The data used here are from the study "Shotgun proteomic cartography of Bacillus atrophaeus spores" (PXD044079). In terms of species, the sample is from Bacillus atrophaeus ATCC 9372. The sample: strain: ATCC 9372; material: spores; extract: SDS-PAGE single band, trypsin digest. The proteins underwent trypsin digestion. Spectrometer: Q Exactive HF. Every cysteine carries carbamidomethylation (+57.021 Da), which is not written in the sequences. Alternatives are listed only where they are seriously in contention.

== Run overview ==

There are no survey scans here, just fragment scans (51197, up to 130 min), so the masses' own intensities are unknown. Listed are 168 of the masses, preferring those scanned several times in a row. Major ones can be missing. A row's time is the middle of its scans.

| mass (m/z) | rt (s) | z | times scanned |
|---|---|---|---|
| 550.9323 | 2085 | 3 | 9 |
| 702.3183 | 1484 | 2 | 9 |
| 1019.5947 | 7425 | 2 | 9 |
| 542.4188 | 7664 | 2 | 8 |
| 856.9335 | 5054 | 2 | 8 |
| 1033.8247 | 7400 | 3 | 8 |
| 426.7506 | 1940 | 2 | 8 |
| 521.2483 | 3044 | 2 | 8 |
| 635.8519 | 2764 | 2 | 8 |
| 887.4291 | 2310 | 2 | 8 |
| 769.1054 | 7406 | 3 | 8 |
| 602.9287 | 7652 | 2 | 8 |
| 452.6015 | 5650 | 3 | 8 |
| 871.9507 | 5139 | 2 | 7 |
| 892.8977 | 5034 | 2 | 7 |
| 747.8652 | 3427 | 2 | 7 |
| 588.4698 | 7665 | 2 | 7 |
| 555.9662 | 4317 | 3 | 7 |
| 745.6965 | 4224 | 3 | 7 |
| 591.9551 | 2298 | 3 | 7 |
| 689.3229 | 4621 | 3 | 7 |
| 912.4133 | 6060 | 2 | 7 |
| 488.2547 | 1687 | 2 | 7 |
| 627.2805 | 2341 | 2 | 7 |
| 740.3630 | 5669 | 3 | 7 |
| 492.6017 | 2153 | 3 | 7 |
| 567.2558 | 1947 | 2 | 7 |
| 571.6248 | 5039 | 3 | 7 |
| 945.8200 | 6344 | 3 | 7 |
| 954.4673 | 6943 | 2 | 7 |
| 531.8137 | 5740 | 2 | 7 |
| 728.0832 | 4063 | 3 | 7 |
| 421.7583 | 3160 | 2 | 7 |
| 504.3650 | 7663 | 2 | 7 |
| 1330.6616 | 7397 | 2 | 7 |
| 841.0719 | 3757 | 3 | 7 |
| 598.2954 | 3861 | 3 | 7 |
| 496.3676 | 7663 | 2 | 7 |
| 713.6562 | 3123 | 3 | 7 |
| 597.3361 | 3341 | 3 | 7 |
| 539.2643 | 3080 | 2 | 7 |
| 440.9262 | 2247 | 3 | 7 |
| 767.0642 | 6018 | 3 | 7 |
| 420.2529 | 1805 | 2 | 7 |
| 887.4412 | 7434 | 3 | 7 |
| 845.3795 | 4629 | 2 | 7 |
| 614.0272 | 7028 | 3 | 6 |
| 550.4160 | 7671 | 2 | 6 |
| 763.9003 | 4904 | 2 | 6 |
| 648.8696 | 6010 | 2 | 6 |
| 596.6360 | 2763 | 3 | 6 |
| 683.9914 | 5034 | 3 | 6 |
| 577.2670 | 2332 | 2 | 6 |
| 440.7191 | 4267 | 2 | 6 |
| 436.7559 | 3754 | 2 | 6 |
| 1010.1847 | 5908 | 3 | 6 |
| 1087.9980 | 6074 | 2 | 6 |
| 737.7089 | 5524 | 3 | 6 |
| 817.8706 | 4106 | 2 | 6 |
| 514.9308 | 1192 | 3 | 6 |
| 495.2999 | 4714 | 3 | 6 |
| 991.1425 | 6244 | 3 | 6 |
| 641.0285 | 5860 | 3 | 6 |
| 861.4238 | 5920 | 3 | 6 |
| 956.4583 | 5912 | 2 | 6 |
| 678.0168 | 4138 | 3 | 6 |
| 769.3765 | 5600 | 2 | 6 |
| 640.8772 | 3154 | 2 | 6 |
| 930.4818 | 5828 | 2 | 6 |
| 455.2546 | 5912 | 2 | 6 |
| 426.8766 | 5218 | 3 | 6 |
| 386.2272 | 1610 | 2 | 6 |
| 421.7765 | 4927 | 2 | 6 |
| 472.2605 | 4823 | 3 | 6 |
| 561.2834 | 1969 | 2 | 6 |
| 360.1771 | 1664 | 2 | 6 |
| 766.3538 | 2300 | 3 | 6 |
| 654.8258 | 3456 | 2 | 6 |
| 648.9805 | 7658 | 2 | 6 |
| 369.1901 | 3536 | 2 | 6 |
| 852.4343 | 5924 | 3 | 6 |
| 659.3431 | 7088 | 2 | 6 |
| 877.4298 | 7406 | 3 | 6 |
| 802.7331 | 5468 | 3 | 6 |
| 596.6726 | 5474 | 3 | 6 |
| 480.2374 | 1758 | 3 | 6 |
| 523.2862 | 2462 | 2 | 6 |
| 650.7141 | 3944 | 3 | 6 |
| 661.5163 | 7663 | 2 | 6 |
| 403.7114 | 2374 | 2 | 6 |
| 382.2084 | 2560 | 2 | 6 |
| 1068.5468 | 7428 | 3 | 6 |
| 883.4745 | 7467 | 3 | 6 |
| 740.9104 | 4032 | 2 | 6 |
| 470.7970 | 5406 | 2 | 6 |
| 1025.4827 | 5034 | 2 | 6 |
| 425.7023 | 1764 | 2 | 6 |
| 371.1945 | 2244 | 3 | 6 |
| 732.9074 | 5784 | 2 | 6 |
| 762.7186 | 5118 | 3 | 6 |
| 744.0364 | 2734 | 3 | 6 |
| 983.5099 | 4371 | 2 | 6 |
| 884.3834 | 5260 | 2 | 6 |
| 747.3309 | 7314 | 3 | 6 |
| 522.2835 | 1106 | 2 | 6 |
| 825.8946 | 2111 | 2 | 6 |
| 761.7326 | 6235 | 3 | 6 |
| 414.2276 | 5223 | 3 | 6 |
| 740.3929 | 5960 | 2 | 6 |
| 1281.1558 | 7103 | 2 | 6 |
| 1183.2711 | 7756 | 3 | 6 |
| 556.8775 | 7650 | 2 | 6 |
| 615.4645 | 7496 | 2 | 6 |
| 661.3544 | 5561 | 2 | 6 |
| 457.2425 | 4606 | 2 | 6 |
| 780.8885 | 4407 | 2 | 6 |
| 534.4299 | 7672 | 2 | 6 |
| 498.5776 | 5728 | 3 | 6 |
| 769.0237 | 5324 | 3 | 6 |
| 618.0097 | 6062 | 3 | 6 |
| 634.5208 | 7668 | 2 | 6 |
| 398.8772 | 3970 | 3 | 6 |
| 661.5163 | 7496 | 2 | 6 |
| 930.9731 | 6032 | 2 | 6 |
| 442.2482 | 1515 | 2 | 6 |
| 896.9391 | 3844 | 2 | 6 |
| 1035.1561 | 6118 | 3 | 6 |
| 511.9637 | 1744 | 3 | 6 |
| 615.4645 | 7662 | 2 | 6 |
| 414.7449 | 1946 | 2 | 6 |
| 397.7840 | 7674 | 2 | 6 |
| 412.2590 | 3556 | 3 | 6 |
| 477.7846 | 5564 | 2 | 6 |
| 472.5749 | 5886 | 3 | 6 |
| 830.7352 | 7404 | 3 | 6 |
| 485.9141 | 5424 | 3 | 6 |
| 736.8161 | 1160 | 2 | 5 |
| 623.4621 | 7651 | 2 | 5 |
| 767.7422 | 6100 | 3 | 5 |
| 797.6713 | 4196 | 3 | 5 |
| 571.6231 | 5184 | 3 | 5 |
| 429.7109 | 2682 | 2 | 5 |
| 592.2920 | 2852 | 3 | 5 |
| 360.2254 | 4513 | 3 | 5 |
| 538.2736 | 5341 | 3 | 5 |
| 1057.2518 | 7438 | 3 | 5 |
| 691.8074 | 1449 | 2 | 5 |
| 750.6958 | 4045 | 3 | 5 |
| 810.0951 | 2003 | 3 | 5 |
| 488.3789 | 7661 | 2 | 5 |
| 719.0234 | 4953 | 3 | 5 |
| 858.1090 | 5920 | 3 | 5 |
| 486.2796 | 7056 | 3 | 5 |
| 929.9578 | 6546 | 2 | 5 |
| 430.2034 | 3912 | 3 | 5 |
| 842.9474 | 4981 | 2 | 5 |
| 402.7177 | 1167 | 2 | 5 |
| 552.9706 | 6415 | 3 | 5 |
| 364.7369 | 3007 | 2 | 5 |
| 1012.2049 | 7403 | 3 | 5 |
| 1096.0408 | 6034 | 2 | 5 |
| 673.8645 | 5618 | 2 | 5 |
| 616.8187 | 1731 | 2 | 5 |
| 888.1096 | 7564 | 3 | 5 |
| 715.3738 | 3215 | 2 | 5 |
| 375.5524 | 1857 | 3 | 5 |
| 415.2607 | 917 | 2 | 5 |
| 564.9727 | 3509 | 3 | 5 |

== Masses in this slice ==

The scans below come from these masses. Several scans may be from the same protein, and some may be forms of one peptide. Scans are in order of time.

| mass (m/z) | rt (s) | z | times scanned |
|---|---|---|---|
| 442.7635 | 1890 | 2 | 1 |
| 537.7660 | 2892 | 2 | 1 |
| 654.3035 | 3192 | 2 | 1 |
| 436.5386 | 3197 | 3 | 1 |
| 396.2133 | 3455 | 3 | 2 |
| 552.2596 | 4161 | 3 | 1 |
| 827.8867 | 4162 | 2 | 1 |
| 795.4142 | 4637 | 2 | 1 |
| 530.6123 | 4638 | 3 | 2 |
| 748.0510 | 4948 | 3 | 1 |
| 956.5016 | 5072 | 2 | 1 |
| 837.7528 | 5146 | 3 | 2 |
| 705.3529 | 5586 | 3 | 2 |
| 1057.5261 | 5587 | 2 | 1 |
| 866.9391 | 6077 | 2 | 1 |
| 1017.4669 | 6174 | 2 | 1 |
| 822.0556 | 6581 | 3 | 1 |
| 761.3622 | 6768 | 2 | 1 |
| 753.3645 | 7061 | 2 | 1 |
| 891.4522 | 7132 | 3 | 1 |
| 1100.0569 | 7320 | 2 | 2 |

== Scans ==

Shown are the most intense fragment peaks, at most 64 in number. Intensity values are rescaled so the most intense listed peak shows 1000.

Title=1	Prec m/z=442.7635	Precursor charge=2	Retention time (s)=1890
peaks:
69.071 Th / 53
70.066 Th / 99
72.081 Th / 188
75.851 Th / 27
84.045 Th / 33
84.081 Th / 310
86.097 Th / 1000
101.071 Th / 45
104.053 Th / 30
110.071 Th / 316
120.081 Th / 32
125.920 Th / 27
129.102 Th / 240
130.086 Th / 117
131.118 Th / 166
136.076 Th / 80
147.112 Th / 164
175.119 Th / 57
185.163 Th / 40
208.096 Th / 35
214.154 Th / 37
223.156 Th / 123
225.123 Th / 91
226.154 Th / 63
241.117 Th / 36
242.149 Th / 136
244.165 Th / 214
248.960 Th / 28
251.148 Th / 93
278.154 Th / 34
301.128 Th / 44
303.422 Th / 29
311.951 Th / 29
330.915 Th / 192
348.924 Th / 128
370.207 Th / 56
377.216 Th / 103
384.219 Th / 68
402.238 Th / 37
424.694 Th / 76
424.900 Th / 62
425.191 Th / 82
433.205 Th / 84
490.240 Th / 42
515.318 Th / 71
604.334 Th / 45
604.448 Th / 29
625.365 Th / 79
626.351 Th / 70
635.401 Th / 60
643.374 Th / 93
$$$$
Fragment matches:
* 147.11 = y1 +K
* 244.17 = y2 +P
* 515.32 = y5 +IGT
* 643.37 = y6 +Q
* 242.15 = b2 +IQ
* 370.21 = b3 +Q
* 129.10 = y1-H2O
* 130.09 = y1-NH3
* 226.15 = y2-H2O
* 384.22 = y4-H2O
* 625.37 = y6-H2O
* 626.35 = y6-NH3
* 377.22 = y7-H2O++
* 225.12 = b2-NH3
* 214.15 = a2
* 70.07 = Imm-P
* 84.05 = Imm-Q-NH3
* 84.08 = Imm-K-NH3
* 86.10 = Imm-L/I
* 101.07 = Imm-Q
Proposed peptide: IQQIGTPK (confident, 99%)
From: Multiple sugar-binding transporter ATP-binding protein (BATR1942_17375, A0ABN3ZJE3)

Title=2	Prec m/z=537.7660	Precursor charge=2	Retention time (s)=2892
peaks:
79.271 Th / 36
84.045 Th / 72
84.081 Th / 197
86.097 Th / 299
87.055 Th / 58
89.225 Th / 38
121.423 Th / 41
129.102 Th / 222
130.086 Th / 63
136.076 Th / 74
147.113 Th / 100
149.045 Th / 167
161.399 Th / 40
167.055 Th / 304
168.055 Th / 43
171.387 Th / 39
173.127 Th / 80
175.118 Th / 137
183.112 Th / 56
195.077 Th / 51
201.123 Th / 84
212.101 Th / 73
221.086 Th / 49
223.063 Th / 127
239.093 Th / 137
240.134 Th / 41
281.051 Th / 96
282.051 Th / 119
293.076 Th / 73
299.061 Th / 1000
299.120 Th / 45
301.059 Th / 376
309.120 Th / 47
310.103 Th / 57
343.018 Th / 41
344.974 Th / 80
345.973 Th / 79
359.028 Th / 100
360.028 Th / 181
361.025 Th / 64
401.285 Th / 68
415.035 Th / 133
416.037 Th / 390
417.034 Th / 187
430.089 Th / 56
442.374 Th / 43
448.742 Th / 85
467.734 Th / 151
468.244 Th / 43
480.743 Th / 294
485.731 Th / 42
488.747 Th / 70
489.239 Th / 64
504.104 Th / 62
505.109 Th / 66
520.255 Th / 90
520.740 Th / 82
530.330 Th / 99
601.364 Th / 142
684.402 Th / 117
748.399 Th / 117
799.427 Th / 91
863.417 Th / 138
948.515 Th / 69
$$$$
Fragment matches:
* 175.12 = y1 +R
* 401.29 = y3 +LI
* 530.33 = y4 +E
* 601.36 = y5 +A
* 748.40 = y6 +M(ox)
* 863.42 = y7 +D
* 480.74 = y8++ +P
* 212.10 = b2 +NP
* 684.40 = y6-CH4SO
* 799.43 = y7-CH4SO
* 448.74 = y8-CH4SO++
* 195.08 = b2-NH3
* 309.12 = b3-H2O
* 310.10 = b3-NH3
* 87.06 = a1
* 84.05 = Imm-E-H2O
* 86.10 = Imm-L/I
Proposed peptide: NPDM(ox)AELIR (confident, 99%)
From: Argininosuccinate lyase (argH, A0ABM5M037)

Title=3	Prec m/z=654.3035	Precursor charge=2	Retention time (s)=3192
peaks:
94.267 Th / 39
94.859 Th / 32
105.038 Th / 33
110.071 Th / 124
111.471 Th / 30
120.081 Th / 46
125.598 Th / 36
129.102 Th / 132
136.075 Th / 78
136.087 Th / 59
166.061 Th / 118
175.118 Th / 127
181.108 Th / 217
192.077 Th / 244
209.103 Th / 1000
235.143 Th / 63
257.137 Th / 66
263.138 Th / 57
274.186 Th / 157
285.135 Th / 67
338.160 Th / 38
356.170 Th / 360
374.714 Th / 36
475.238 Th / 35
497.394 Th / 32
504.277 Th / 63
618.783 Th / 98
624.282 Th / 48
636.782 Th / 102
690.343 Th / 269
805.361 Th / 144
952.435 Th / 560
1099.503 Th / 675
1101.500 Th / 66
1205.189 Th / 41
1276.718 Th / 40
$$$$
Fragment matches:
* 175.12 = y1 +R
* 274.19 = y2 +V
* 504.28 = y4 +TE
* 690.34 = y6 +GE
* 805.36 = y7 +D
* 952.44 = y8 +F
* 1099.50 = y9 +F
* 618.78 = y10++ +H
* 209.10 = b2 +AH
* 356.17 = b3 +F
* 338.16 = b3-H2O
* 181.11 = a2
* 257.14 = int(HF-CO)
* 285.14 = int(HF)
* 110.07 = Imm-H
* 120.08 = Imm-F
Proposed peptide: AHFFDGETEVR (confident, 99%)
From: Multiple sugar-binding transporter ATP-binding protein (BATR1942_17375, A0ABN3ZJE3)

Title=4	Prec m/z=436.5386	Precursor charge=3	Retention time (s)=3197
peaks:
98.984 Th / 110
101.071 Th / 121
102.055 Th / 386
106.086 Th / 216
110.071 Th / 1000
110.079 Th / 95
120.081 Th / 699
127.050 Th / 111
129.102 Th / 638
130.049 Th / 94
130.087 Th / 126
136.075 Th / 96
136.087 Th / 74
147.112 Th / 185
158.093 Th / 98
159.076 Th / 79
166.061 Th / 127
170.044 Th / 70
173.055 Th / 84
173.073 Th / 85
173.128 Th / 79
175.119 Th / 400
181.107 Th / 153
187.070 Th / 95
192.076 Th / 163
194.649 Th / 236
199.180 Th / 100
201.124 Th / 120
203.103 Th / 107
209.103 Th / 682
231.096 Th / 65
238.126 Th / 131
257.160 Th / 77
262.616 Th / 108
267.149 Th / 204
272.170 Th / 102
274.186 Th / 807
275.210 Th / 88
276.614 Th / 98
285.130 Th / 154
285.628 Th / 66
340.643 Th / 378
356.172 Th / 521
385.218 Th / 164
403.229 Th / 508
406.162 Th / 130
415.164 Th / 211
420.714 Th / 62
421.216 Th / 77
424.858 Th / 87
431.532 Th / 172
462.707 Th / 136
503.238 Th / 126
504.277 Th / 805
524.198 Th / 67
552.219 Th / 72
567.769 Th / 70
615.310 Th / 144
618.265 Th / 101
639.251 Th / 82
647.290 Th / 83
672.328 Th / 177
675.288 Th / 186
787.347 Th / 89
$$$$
The same neutral mass as scan 3, in a different charge state and at about the same time. Shared peaks include scan 3's b2, b3, y1, y2 and y4.
Fragment matches:
* 175.12 = y1 +R
* 274.19 = y2 +V
* 403.23 = y3 +E
* 504.28 = y4 +T
* 209.10 = b2 +AH
* 356.17 = b3 +F
* 503.24 = b4 +F
* 618.27 = b5 +D
* 675.29 = b6 +G
* 158.09 = y1-NH3
* 257.16 = y2-NH3
* 385.22 = y3-H2O
* 615.31 = y5-H2O
* 672.33 = y6-H2O
* 181.11 = a2
* 647.29 = a6
* 159.08 = int(GE-CO)
* 173.06 = int(DG)
* 187.07 = int(GE)
* 203.10 = int(ET-CO)
* 231.10 = int(ET)
* 102.06 = Imm-E
* 110.07 = Imm-H
* 120.08 = Imm-F
Proposed peptide: AHFFDGETEVR (confident, 99%)
From: Multiple sugar-binding transporter ATP-binding protein (BATR1942_17375, A0ABN3ZJE3)

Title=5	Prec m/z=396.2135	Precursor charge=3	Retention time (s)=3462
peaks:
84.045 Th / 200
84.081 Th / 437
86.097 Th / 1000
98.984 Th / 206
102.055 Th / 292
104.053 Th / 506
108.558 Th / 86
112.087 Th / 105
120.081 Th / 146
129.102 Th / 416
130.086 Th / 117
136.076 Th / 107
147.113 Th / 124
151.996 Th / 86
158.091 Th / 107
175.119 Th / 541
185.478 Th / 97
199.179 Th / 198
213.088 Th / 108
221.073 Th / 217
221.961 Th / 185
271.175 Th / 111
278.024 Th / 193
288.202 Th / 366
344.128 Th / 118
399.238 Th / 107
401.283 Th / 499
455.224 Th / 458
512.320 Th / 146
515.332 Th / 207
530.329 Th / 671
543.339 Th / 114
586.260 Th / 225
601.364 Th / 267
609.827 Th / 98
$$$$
Relative to scan 2, this peptide measures about 112.10 Da heavier. The peaks in common include that scan's y1, y3, y4 and y5.
Fragment matches:
* 175.12 = y1 +R
* 288.20 = y2 +I
* 401.28 = y3 +L
* 530.33 = y4 +E
* 601.36 = y5 +A
* 455.22 = b4
* 586.26 = b5 +M
* 158.09 = y1-NH3
* 271.18 = y2-NH3
* 512.32 = y4-H2O
* 213.09 = int(PD)
* 344.13 = int(PDM)
* 84.05 = Imm-E-H2O
* 84.08 = Imm-K-NH3
* 86.10 = Imm-L/I
* 102.06 = Imm-E
* 104.05 = Imm-M
* 112.09 = Imm-R-NH3
Proposed peptide: KNPDMAELIR (confident, 99%)
From: Argininosuccinate lyase (argH, A0ABM5M037)

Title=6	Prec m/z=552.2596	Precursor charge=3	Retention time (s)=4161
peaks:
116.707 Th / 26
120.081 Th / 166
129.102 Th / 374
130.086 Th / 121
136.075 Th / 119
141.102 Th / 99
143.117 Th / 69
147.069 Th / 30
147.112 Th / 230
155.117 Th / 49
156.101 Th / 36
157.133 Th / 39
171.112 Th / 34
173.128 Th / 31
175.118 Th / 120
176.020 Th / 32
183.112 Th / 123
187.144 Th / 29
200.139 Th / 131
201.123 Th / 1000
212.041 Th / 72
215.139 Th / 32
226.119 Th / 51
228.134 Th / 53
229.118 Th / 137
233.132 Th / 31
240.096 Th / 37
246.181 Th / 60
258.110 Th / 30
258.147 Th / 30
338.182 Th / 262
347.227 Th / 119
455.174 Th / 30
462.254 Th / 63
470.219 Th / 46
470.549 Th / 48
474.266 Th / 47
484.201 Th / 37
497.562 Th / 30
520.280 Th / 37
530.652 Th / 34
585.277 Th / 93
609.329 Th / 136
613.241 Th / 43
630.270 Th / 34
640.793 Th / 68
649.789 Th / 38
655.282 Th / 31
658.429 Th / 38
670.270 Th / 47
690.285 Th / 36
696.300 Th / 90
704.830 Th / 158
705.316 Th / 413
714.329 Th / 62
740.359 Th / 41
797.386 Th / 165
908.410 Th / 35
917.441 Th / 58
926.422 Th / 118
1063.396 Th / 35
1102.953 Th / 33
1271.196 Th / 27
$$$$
Fragment matches:
* 147.11 = y1 +K
* 246.18 = y2 +V
* 347.23 = y3 +T
* 462.25 = y4 +D
* 609.33 = y5 +F
* 740.36 = y6 +M
* 797.39 = y7 +G
* 926.42 = y8 +E
* 585.28 = y10++ +DK
* 649.79 = y11++ +E
* 229.12 = b2 +DL
* 129.10 = y1-H2O
* 130.09 = y1-NH3
* 908.41 = y8-H2O
* 640.79 = y11-H2O++
* 704.83 = y12-H2O++
* 705.32 = y12-NH3++
* 696.30 = b12-H2O++
* 201.12 = a2
* 240.10 = int(QE-H2O)
* 258.11 = int(QE)
* 120.08 = Imm-F
Proposed peptide: DLQEDKEGMFDTVK (confident, 99%)
From: Argininosuccinate lyase (argH, A0ABM5M037)

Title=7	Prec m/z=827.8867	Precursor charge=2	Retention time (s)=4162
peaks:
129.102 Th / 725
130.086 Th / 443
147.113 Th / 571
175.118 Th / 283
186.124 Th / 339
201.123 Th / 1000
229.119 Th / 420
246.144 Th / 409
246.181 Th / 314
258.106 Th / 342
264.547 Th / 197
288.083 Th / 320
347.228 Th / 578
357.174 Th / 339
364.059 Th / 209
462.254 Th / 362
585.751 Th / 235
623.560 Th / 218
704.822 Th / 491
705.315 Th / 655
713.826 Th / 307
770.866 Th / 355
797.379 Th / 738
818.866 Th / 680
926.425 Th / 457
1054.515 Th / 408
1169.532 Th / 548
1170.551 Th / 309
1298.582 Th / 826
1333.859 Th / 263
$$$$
Same neutral mass as scan 6, in a different charge state and at about the same time. Shared peaks include that scan's b2, y1, y2, y3, y4, y7 and y8.
Fragment matches:
* 147.11 = y1 +K
* 246.18 = y2 +V
* 347.23 = y3 +T
* 462.25 = y4 +D
* 797.38 = y7 +GMF
* 926.43 = y8 +E
* 1054.52 = y9 +K
* 1169.53 = y10 +D
* 1298.58 = y11 +E
* 713.83 = y12++ +Q
* 229.12 = b2 +DL
* 357.17 = b3 +Q
* 129.10 = y1-H2O
* 130.09 = y1-NH3
* 704.82 = y12-H2O++
* 705.32 = y12-NH3++
* 201.12 = a2
* 818.87 = precursor-H2O++
* 258.11 = int(QE)
Proposed peptide: DLQEDKEGMFDTVK (confident, 99%)
From: Argininosuccinate lyase (argH, A0ABM5M037)

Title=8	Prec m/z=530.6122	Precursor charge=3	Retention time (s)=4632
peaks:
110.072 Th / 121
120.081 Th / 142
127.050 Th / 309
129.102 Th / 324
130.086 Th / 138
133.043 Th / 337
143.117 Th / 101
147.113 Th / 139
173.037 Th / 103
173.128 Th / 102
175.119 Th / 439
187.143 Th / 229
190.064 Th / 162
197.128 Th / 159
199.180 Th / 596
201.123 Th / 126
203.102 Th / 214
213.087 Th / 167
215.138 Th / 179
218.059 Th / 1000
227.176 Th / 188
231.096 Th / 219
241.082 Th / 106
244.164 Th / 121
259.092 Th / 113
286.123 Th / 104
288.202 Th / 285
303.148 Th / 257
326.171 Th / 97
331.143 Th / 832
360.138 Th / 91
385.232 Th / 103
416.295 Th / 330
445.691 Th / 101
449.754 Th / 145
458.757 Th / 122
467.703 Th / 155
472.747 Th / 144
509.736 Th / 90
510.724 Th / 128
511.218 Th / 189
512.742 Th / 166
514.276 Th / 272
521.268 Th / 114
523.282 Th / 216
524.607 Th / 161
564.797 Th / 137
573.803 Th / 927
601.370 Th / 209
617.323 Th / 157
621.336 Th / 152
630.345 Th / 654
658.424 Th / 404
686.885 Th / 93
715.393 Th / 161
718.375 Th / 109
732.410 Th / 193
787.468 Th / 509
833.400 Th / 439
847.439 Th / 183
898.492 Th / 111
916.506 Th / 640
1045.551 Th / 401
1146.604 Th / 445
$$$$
Fragment matches:
* 175.12 = y1 +R
* 288.20 = y2 +I
* 416.30 = y3 +K
* 658.42 = y5 +EL
* 787.47 = y6 +E
* 916.51 = y7 +E
* 458.76 = y7++
* 1045.55 = y8 +E
* 523.28 = y8++
* 1146.60 = y9 +T
* 573.80 = y9++
* 630.35 = y10++ +L
* 686.89 = y11++ +I
* 715.39 = y12++ +G
* 218.06 = b2 +CG
* 331.14 = b3 +I
* 385.23 = y6-H2O++
* 898.49 = y7-H2O
* 449.75 = y7-H2O++
* 514.28 = y8-H2O++
* 564.80 = y9-H2O++
* 621.34 = y10-H2O++
* 133.04 = a1
* 190.06 = a2
* 303.15 = a3
* 524.61 = precursor-H2O+++
* 187.14 = int(LT-CO)
* 197.13 = int(LT-H2O)
* 199.18 = int(IL-CO)
* 203.10 = int(TE-CO)
* 213.09 = int(TE-H2O)
* 215.14 = int(LT)
* 227.18 = int(IL)
* 231.10 = int(TE)
* 241.08 = int(EE-H2O)
* 259.09 = int(EE)
* 360.14 = int(TEE)
Proposed peptide: CGILTEEEELKIR (confident, 99%)
From: Argininosuccinate lyase (argH, A0ABM5M037)

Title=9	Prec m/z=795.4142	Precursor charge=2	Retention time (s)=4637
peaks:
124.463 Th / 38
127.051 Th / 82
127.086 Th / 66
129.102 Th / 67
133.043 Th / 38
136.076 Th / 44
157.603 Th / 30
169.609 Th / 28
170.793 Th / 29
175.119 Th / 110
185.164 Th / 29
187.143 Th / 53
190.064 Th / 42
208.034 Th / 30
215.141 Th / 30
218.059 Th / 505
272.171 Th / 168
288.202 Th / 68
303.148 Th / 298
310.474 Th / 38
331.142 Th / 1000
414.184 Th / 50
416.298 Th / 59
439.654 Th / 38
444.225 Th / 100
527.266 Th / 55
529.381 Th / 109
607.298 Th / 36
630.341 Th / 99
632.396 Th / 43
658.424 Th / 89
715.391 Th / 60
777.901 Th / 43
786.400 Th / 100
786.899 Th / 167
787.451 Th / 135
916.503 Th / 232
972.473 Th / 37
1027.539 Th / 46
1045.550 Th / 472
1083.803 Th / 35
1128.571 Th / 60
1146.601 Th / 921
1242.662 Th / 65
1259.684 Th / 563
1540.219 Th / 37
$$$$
Same neutral mass as scan 8, at another charge and at about the same time. Shared peaks include that scan's y2, y3, y5, y7, y8, y9, y10++ and y12++.
Fragment matches:
* 175.12 = y1 +R
* 288.20 = y2 +I
* 416.30 = y3 +K
* 529.38 = y4 +L
* 658.42 = y5 +E
* 916.50 = y7 +EE
* 1045.55 = y8 +E
* 1146.60 = y9 +T
* 1259.68 = y10 +L
* 630.34 = y10++
* 715.39 = y12++ +GI
* 218.06 = b2 +CG
* 331.14 = b3 +I
* 444.23 = b4 +L
* 1027.54 = y8-H2O
* 1242.66 = y10-NH3
* 527.27 = b5-H2O
* 133.04 = a1
* 190.06 = a2
* 303.15 = a3
* 786.40 = precursor-H2O++
* 786.90 = precursor-NH3++
* 187.14 = int(LT-CO)
* 215.14 = int(LT)
Proposed peptide: CGILTEEEELKIR (confident, 99%)
From: Argininosuccinate lyase (argH, A0ABM5M037)

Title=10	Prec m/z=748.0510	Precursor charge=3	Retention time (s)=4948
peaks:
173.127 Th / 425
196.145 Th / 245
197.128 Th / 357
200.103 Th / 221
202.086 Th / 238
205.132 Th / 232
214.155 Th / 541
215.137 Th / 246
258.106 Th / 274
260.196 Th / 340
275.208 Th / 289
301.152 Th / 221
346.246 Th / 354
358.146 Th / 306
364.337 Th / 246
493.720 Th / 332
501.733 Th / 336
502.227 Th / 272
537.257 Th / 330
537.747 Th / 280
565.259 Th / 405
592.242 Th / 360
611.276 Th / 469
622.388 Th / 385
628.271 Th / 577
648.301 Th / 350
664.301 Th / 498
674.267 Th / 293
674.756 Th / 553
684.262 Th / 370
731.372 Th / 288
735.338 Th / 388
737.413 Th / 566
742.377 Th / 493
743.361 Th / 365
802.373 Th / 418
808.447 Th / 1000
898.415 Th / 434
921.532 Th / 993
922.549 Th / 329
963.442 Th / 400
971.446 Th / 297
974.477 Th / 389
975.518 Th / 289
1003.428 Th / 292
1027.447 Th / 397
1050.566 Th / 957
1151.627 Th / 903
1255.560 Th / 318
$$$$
Fragment matches:
* 275.21 = y2 +KK
* 346.25 = y3 +A
* 622.39 = y5 +YL
* 737.41 = y6 +D
* 808.45 = y7 +A
* 921.53 = y8 +L
* 1050.57 = y9 +E
* 1151.63 = y10 +T
* 200.10 = b2 +QA
* 301.15 = b3 +T
* 802.37 = b7-NH3
* 1003.43 = b9-NH3
* 501.73 = b9-H2O++
* 502.23 = b9-NH3++
* 537.26 = b10-H2O++
* 537.75 = b10-NH3++
* 742.38 = precursor-NH3+++
Proposed peptide: QATKQDFSNATELADYLAKK (confident, 99%)
From: Argininosuccinate lyase (argH, A0ABM5M037)

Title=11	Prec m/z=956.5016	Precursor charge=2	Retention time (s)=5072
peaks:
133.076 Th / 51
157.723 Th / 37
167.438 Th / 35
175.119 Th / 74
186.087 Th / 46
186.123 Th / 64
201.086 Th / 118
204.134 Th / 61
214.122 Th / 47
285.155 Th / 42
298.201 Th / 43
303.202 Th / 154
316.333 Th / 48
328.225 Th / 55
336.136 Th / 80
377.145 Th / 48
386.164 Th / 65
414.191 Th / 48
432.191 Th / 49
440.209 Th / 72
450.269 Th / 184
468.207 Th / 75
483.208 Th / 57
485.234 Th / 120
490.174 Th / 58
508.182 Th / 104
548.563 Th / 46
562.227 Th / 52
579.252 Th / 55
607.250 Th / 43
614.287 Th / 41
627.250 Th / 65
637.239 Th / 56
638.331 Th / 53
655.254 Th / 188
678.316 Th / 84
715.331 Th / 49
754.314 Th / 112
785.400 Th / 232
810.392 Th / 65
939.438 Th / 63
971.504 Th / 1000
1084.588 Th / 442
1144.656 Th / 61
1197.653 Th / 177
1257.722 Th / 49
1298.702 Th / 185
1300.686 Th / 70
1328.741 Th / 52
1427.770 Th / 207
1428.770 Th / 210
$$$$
Fragment matches:
* 175.12 = y1 +R
* 971.50 = y8
* 1084.59 = y9 +L
* 1197.65 = y10 +I
* 1298.70 = y11 +T
* 1427.77 = y12 +E
* 201.09 = b2 +AE
* 386.16 = b4 +AN
* 485.23 = b5 +V
* 614.29 = b6 +E
* 715.33 = b7 +T
* 468.21 = b5-NH3
* 810.39 = b8-H2O
* 186.09 = int(AN)
* 285.16 = int(ANV)
* 328.23 = int(TIL)
* 1428.77 = y12 13C
Proposed peptide: AEANVETILPGYTHLQR (confident, 99%)
From: Argininosuccinate lyase (argH, A0ABM5M037)

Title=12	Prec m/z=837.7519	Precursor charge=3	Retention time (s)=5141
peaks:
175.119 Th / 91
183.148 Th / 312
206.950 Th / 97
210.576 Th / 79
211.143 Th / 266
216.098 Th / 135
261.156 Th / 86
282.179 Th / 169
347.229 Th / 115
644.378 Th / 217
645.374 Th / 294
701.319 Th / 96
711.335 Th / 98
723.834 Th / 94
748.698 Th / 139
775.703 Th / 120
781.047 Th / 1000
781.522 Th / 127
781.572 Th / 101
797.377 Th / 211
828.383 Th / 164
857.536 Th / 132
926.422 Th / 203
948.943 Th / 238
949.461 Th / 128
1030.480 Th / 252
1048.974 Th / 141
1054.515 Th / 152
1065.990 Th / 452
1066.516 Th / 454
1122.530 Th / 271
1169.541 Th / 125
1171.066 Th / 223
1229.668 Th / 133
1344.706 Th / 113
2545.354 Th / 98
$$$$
Compared with scan 7, this peptide measures about 856.48 Da heavier. The peaks in common include that scan's y3, y7, y8, y9 and y10.
Fragment matches:
* 347.23 = y3 +TVK
* 797.38 = y7
* 926.42 = y8 +E
* 1054.52 = y9 +K
* 1169.54 = y10 +D
* 948.94 = y16++
* 1030.48 = y17++ +Y
* 1065.99 = y18++ +A
* 1122.53 = y19++ +L
* 748.70 = y19+++
* 1171.07 = y20++ +P
* 781.05 = y20+++
* 282.18 = int(PLA)
Proposed peptide: GLPLAYNKDLQEDKEGMFDTVK (fairly confident, 90%)
From: Argininosuccinate lyase (argH, A0ABM5M037)

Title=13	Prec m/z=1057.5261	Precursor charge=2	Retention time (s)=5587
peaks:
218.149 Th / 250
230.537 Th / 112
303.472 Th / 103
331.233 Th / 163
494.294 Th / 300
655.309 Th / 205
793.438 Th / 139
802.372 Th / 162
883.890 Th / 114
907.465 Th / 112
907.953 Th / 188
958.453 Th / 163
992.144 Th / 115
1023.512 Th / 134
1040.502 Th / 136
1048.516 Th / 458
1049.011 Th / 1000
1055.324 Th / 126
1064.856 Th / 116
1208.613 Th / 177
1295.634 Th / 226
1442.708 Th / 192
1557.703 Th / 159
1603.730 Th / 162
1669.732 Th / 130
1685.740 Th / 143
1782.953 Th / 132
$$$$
Relative to scan 10, the neutral mass is about 128.09 Da lighter. Moved by the same mass: that scan's y3 to 218.15 (y2 here), y5 to 494.29 (y4 here), y8 to 793.44 (y7 here), y10 to 1023.51 (y9 here).
Fragment matches:
* 218.15 = y2 +AK
* 331.23 = y3 +L
* 494.29 = y4 +Y
* 793.44 = y7 +LAD
* 1023.51 = y9 +TE
* 1208.61 = y11 +NA
* 1295.63 = y12 +S
* 1442.71 = y13 +F
* 907.47 = y16++ +KQD
* 655.31 = b6-NH3
* 802.37 = b7-NH3
* 1603.73 = b15-NH3
* 883.89 = b16-NH3++
* 1048.52 = precursor-H2O++
* 1049.01 = precursor-NH3++
Proposed peptide: QATKQDFSNATELADYLAK (fairly confident, 90%)
From: Argininosuccinate lyase (argH, A0ABM5M037)

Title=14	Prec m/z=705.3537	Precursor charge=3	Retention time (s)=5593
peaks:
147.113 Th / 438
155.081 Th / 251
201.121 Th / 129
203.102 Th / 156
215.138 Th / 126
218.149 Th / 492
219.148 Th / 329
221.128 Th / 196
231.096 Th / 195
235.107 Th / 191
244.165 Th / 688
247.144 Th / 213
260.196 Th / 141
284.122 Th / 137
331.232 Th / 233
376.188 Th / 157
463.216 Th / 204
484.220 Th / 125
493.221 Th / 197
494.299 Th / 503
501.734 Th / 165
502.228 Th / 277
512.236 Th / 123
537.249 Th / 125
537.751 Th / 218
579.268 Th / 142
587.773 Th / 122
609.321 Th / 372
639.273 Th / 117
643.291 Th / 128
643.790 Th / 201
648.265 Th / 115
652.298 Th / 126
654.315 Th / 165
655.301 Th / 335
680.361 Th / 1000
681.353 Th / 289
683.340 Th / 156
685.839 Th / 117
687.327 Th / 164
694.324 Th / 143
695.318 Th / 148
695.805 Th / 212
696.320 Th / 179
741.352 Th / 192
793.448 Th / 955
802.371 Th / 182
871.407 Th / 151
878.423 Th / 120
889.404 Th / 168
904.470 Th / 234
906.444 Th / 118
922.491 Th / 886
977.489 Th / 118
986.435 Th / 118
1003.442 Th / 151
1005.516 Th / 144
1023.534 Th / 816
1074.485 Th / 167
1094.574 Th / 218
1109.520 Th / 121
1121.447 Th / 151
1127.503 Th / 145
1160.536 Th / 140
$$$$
Same neutral mass as scan 13, at another charge and at about the same time. Recurring here: that scan's y2, y3, y4, y7 and y9.
Fragment matches:
* 147.11 = y1 +K
* 218.15 = y2 +A
* 331.23 = y3 +L
* 494.30 = y4 +Y
* 609.32 = y5 +D
* 680.36 = y6 +A
* 793.45 = y7 +L
* 922.49 = y8 +E
* 1023.53 = y9 +T
* 1094.57 = y10 +A
* 906.44 = b8
* 201.12 = y2-NH3
* 904.47 = y8-H2O
* 1005.52 = y9-H2O
* 284.12 = b3-NH3
* 654.32 = b6-H2O
* 655.30 = b6-NH3
* 802.37 = b7-NH3
* 889.40 = b8-NH3
* 1003.44 = b9-NH3
* 501.73 = b9-H2O++
* 502.23 = b9-NH3++
* 1074.49 = b10-NH3
* 537.25 = b10-H2O++
* 537.75 = b10-NH3++
* 587.77 = b11-H2O++
* 652.30 = b12-H2O++
* 203.10 = int(TE-CO)
* 231.10 = int(TE)
* 235.11 = int(FS)
* 463.22 = int(LADY)
Proposed peptide: QATKQDFSNATELADYLAK (confident, 99%)
From: Argininosuccinate lyase (argH, A0ABM5M037)

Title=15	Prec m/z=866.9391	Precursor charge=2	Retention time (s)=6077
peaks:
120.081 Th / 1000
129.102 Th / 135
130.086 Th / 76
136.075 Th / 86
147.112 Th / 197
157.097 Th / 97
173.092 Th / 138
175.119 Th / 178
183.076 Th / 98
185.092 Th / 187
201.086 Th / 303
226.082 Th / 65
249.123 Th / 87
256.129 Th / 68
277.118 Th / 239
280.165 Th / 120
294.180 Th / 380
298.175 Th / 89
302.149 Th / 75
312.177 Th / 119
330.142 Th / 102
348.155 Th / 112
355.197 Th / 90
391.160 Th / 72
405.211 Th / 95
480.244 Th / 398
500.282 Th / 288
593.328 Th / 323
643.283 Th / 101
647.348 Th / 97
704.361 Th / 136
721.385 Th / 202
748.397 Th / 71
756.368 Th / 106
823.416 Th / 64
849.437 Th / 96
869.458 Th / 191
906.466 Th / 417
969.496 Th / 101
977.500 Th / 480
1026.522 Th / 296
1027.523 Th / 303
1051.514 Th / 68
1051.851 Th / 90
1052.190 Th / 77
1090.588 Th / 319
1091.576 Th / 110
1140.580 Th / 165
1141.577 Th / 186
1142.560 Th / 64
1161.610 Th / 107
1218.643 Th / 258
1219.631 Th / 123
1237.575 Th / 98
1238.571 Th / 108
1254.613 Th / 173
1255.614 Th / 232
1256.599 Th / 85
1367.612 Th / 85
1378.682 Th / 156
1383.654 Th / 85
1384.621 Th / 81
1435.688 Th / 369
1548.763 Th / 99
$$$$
Fragment matches:
* 175.12 = y1 +R
* 500.28 = y4 +PID
* 647.35 = y5 +F
* 748.40 = y6 +T
* 849.44 = y7 +T
* 906.47 = y8 +G
* 977.50 = y9 +A
* 1090.59 = y10 +L
* 1161.61 = y11 +A
* 1218.64 = y12 +G
* 1378.68 = y13 +C
* 1435.69 = y14 +G
* 1548.76 = y15 +L
* 823.42 = y16++ +P
* 185.09 = b2 +SP
* 298.18 = b3 +L
* 355.20 = b4 +G
* 643.28 = b7 +CGA
* 756.37 = b8 +L
* 480.24 = y9-H2O++
* 280.17 = b3-H2O
* 157.10 = a2
* 249.12 = int(TF)
* 120.08 = Imm-F
Proposed peptide: SPLGCGALAGTTFPIDR (confident, 99%)
From: Argininosuccinate lyase (argH, A0ABM5M037)
Probably mixed in: EAFENNGTFQLGEFK, 2+, precursor 865.91. Ions: y1 147.11, b2 201.09, y2 294.18, b3 348.16, y5 593.33, y6 721.39, y8 969.50, y9 1026.52, y11 1254.61, y12 1383.65

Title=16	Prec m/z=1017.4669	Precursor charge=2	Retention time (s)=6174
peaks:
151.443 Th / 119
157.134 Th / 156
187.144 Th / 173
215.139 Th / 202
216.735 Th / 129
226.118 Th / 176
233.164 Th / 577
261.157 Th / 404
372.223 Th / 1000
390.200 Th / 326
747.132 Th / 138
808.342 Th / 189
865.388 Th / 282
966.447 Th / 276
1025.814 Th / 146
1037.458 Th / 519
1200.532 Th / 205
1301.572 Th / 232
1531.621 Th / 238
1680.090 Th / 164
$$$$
Fragment matches:
* 372.22 = y3 +PQK
* 865.39 = y8
* 966.45 = y9 +T
* 1037.46 = y10 +A
* 1200.53 = y11 +Y
* 1301.57 = y12 +T
* 1531.62 = y14 +DD
* 261.16 = b2 +FI
* 390.20 = b3 +E
* 233.16 = a2
* 226.12 = int(PQ)
Proposed peptide: FIELDDTYATGSSMMPQK (confident, 99%)
From: Argininosuccinate lyase (argH, A0ABM5M037)

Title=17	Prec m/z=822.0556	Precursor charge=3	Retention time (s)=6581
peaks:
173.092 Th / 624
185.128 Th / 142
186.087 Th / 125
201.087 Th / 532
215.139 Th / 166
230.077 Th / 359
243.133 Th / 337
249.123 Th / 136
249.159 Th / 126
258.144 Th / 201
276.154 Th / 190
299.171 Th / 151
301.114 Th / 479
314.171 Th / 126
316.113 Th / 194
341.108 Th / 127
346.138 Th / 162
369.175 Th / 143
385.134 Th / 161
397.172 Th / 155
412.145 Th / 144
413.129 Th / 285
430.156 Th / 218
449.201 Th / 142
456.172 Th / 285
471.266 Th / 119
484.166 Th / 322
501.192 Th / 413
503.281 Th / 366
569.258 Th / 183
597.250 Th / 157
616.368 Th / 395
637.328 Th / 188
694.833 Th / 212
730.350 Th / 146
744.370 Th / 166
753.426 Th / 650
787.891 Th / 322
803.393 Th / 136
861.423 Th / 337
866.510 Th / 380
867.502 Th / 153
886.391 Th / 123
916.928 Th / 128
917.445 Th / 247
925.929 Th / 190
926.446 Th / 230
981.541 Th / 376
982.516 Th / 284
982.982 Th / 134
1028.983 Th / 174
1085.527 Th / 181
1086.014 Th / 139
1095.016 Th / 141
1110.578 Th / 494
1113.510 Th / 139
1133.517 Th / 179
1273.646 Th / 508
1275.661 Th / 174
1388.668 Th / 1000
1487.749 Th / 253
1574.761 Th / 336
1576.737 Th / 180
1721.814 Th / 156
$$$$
Fragment matches:
* 276.15 = y2 +EK
* 503.28 = y4 +NI
* 616.37 = y5 +L
* 753.43 = y6 +H
* 866.51 = y7 +I
* 981.54 = y8 +D
* 1110.58 = y9 +E
* 1273.65 = y10 +Y
* 637.33 = y10++
* 1388.67 = y11 +D
* 694.83 = y11++
* 1487.75 = y12 +V
* 744.37 = y12++
* 1574.76 = y13 +S
* 787.89 = y13++
* 1721.81 = y14 +F
* 861.42 = y14++
* 925.93 = y15++ +E
* 201.09 = b2 +AE
* 316.11 = b3 +D
* 430.16 = b4 +N
* 501.19 = b5 +A
* 1095.02 = b19++
* 258.14 = y2-H2O
* 916.93 = y15-H2O++
* 917.45 = y15-NH3++
* 412.15 = b4-H2O
* 413.13 = b4-NH3
* 484.17 = b5-NH3
* 597.25 = b6-NH3
* 1086.01 = b19-H2O++
* 173.09 = a2
* 185.13 = int(AL)
* 186.09 = int(NA)
* 215.14 = int(LE-CO)
* 230.08 = int(DN)
* 243.13 = int(LE)
* 299.17 = int(NAL)
* 301.11 = int(DNA)
* 314.17 = int(ALE)
* 449.20 = int(FSVD)
Proposed peptide: AEDNALEFSVDYEDIHLNIEK (confident, 99%)
From: Argininosuccinate lyase (argH, A0ABM5M037)

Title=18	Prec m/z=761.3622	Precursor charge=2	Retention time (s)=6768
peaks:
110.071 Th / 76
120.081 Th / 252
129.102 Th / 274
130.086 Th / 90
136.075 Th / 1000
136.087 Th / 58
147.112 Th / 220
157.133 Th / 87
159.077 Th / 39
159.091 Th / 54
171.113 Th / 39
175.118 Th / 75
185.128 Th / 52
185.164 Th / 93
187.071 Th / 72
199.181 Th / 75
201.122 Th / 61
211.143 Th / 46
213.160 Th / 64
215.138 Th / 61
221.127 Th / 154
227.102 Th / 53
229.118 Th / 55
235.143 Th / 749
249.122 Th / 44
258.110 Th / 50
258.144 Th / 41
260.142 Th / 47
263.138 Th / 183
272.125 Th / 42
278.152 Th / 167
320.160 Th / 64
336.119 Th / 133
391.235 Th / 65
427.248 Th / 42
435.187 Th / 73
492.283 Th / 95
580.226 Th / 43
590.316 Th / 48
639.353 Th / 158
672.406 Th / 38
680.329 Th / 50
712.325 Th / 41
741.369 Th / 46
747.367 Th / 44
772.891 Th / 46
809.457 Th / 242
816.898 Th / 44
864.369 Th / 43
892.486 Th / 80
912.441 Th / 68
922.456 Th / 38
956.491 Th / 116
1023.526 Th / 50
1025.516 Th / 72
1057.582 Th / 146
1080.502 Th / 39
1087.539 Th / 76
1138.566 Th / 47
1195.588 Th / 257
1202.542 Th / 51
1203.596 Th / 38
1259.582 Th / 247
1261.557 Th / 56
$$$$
Fragment matches:
* 147.11 = y1 +K
* 278.15 = y2 +M
* 391.24 = y3 +I
* 492.28 = y4 +T
* 639.35 = y5 +F
* 809.46 = y7 +GL
* 956.49 = y8 +M(ox)
* 1087.54 = y9 +M
* 1259.58 = y11 +GD
* 263.14 = b2 +VY
* 320.16 = b3 +G
* 435.19 = b4 +D
* 129.10 = y1-H2O
* 130.09 = y1-NH3
* 260.14 = y2-H2O
* 1138.57 = y10-CH4SO
* 1195.59 = y11-CH4SO
* 235.14 = a2
* 171.11 = int(GL)
* 215.14 = int(TI)
* 221.13 = int(FT-CO)
* 249.12 = int(FT)
* 336.12 = int(YGD)
* 120.08 = Imm-F
* 136.08 = Imm-Y
Proposed peptide: VYGDMM(ox)GLFTIMK (confident, 98%)
From: Argininosuccinate lyase (argH, A0ABM5M037)

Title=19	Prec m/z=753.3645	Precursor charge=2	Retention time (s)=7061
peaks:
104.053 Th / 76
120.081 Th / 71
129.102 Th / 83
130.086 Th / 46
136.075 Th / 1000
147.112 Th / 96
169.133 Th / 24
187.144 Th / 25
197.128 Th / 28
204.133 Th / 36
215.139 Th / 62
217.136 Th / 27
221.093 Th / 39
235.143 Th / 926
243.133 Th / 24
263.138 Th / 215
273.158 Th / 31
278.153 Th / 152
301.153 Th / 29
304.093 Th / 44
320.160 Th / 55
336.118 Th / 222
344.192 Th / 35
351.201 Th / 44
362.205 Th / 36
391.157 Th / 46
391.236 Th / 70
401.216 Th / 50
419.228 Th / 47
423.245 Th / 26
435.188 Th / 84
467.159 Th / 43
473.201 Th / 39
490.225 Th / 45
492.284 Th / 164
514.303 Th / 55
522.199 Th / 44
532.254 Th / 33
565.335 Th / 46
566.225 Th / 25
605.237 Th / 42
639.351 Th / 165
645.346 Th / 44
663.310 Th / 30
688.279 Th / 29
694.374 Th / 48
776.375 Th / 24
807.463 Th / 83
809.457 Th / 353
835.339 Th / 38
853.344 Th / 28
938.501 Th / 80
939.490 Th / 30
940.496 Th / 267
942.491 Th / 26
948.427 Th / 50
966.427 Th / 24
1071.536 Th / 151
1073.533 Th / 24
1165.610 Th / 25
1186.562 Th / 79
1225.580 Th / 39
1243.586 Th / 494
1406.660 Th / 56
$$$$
Against scan 18, the neutral mass is about 16.00 Da lighter. Shared peaks include scan 18's b3, b4, y1, y2, y3, y4, y5 and y7. Shifted by that mass: scan 18's y8 to 940.50, y9 to 1071.54, y11 to 1243.59.
Fragment matches:
* 147.11 = y1 +K
* 278.15 = y2 +M
* 391.24 = y3 +I
* 492.28 = y4 +T
* 639.35 = y5 +F
* 809.46 = y7 +GL
* 940.50 = y8 +M
* 1071.54 = y9 +M
* 1186.56 = y10 +D
* 1243.59 = y11 +G
* 1406.66 = y12 +Y
* 263.14 = b2 +VY
* 320.16 = b3 +G
* 435.19 = b4 +D
* 566.23 = b5 +M
* 129.10 = y1-H2O
* 130.09 = y1-NH3
* 1225.58 = y11-H2O
* 235.14 = a2
* 187.14 = int(TI-CO)
* 197.13 = int(TI-H2O)
* 215.14 = int(TI)
* 221.09 = int(YG)
* 304.09 = int(GDM)
* 336.12 = int(YGD)
* 362.21 = int(LFT)
* 419.23 = int(GLFT)
* 467.16 = int(YGDM)
* 104.05 = Imm-M
* 120.08 = Imm-F
* 136.08 = Imm-Y
Proposed peptide: VYGDMMGLFTIMK (confident, 99%)
From: Argininosuccinate lyase (argH, A0ABM5M037)
Probably mixed in: ELLKHELVMNLMLETLFGK, 3+, precursor 753.42. Ions: y2 204.13, b2 243.13, y3 351.20, y5 565.34, y6 694.37, y7 807.46, y8 938.50

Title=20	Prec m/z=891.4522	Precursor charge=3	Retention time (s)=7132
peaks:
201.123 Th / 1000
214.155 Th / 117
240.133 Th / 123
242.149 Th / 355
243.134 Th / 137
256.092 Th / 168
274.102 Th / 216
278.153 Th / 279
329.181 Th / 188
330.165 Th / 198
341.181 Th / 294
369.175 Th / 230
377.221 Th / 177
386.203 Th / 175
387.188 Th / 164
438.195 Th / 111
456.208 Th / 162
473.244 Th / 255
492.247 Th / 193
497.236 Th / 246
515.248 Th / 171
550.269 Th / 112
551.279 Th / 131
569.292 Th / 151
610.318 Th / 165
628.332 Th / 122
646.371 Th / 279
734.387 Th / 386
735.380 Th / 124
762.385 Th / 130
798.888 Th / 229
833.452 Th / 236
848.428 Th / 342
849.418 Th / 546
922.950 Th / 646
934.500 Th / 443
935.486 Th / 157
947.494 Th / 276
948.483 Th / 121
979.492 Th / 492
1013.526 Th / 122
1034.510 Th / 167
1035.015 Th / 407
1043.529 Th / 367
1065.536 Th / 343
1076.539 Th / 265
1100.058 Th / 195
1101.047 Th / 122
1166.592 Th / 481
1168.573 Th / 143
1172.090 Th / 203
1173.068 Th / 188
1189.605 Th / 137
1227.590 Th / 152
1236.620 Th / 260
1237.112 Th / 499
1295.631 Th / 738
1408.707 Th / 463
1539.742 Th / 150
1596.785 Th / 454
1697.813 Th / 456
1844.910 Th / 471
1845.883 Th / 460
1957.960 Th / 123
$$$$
Fragment matches:
* 278.15 = y2 +MK
* 377.22 = y3 +V
* 492.25 = y4 +D
* 734.39 = y6 +NK
* 833.45 = y7 +V
* 934.50 = y8 +T
* 1065.54 = y9 +M
* 1166.59 = y10 +T
* 1295.63 = y11 +E
* 1408.71 = y12 +I
* 1539.74 = y13 +M
* 1596.79 = y14 +G
* 798.89 = y14++
* 1697.81 = y15 +T
* 849.42 = y15++
* 1844.91 = y16 +F
* 922.95 = y16++
* 1957.96 = y17 +I
* 979.49 = y17++
* 1043.53 = y18++ +Q
* 1100.06 = y19++ +L
* 1172.09 = y21++ +GS
* 1236.62 = y22++ +E
* 201.12 = b2 +TV
* 330.17 = b3 +E
* 387.19 = b4 +G
* 1034.51 = y18-H2O++
* 1035.02 = y18-NH3++
* 1227.59 = y22-H2O++
* 369.18 = b4-H2O
* 456.21 = b5-H2O
* 569.29 = b6-H2O
* 1189.61 = b22-NH3++
* 214.16 = int(LQ-CO)
* 242.15 = int(LQ)
* 243.13 = int(IE)
* 256.09 = int(EGS-H2O)
* 274.10 = int(EGS)
* 329.18 = int(SLQ)
* 386.20 = int(GSLQ)
* 1237.11 = y22++ 13C
Proposed peptide: TVEGSLQIFTGMIETMTVNKDVMK (confident, 99%)
From: Argininosuccinate lyase (argH, A0ABM5M037)

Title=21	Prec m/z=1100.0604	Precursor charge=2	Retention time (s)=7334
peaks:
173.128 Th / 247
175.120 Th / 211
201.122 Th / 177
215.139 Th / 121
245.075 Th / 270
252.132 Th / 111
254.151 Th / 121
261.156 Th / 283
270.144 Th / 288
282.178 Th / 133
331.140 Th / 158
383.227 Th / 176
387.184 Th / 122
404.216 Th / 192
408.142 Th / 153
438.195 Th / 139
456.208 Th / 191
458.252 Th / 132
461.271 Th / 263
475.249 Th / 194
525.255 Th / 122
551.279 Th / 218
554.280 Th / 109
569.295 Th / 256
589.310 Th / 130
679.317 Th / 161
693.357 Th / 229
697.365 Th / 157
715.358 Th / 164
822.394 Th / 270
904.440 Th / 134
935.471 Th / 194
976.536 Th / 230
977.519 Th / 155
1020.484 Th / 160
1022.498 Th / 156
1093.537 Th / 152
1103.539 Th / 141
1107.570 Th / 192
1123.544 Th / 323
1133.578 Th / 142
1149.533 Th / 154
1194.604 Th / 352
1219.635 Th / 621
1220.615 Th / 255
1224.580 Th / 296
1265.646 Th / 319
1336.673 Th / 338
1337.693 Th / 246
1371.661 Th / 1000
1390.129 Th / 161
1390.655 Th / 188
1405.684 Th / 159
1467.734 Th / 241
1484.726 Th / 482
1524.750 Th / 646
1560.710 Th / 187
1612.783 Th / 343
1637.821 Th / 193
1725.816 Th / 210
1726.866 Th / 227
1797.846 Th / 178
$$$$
Compared with scan 20, the neutral mass is about 473.23 Da lighter. Shared peaks include scan 20's b2 and b4. Shifted by that mass: that scan's y6 to 261.16 (y2 here), y8 to 461.27 (y4 here), y10 to 693.36 (y6 here), y11 to 822.39 (y7 here), y12 to 935.47 (y8 here).
Fragment matches:
* 261.16 = y2 +NK
* 461.27 = y4 +TV
* 693.36 = y6 +TM
* 822.39 = y7 +E
* 935.47 = y8 +I
* 1123.54 = y10 +GM
* 1224.58 = y11 +T
* 1371.66 = y12 +F
* 1484.73 = y13 +I
* 1612.78 = y14 +Q
* 201.12 = b2 +TV
* 387.18 = b4 +EG
* 715.36 = b7 +SLQ
* 1133.58 = b11
* 1467.73 = y13-NH3
* 456.21 = b5-H2O
* 569.30 = b6-H2O
* 173.13 = a2
Proposed peptide: TVEGSLQIFTGMIETMTVNK (confident, 99%)
From: Argininosuccinate lyase (argH, A0ABM5M037)

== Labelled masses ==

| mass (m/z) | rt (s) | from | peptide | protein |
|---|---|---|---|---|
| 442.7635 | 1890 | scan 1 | IQQIGTPK | Multiple sugar-binding transporter ATP-binding protein (A0ABN3ZJE3) |
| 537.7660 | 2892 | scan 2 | NPDM(ox)AELIR | argH |
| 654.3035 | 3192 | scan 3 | AHFFDGETEVR | Multiple sugar-binding transporter ATP-binding protein (A0ABN3ZJE3) |
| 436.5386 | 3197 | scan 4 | AHFFDGETEVR | Multiple sugar-binding transporter ATP-binding protein (A0ABN3ZJE3) |
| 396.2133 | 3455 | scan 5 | KNPDMAELIR | argH |
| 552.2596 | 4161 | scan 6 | DLQEDKEGMFDTVK | argH |
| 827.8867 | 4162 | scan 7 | DLQEDKEGMFDTVK | argH |
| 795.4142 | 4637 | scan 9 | CGILTEEEELKIR | argH |
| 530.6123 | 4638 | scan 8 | CGILTEEEELKIR | argH |
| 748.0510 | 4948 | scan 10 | QATKQDFSNATELADYLAKK | argH |
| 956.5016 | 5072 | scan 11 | AEANVETILPGYTHLQR | argH |
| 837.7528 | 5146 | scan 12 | GLPLAYNKDLQEDKEGMFDTVK | argH |
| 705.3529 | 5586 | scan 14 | QATKQDFSNATELADYLAK | argH |
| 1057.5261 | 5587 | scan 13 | QATKQDFSNATELADYLAK | argH |
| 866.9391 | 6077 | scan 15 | SPLGCGALAGTTFPIDR | argH |
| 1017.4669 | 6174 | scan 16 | FIELDDTYATGSSMMPQK | argH |
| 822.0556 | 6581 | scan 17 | AEDNALEFSVDYEDIHLNIEK | argH |
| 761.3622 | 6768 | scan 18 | VYGDMM(ox)GLFTIMK | argH |
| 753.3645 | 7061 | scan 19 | VYGDMMGLFTIMK | argH |
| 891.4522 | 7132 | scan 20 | TVEGSLQIFTGMIETMTVNKDVMK | argH |
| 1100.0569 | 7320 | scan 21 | TVEGSLQIFTGMIETMTVNK | argH |

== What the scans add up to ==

- Scans 1, 3 and 4: 2 peptides of Multiple sugar-binding transporter ATP-binding protein (BATR1942_17375, A0ABN3ZJE3). These scans cover residues 213-220 and 353-363 of its 366 residues.
- Scans 2, 5, 6, 7, 8, 9, 10, 11, 12, 13, 14, 15, 16, 17, 18, 19, 20 and 21: 14 peptides of Argininosuccinate lyase (argH, A0ABM5M037). These scans cover residues 48-60, 70-90, 143-159, 193-209, 266-293 and 299-377 of its 460 residues.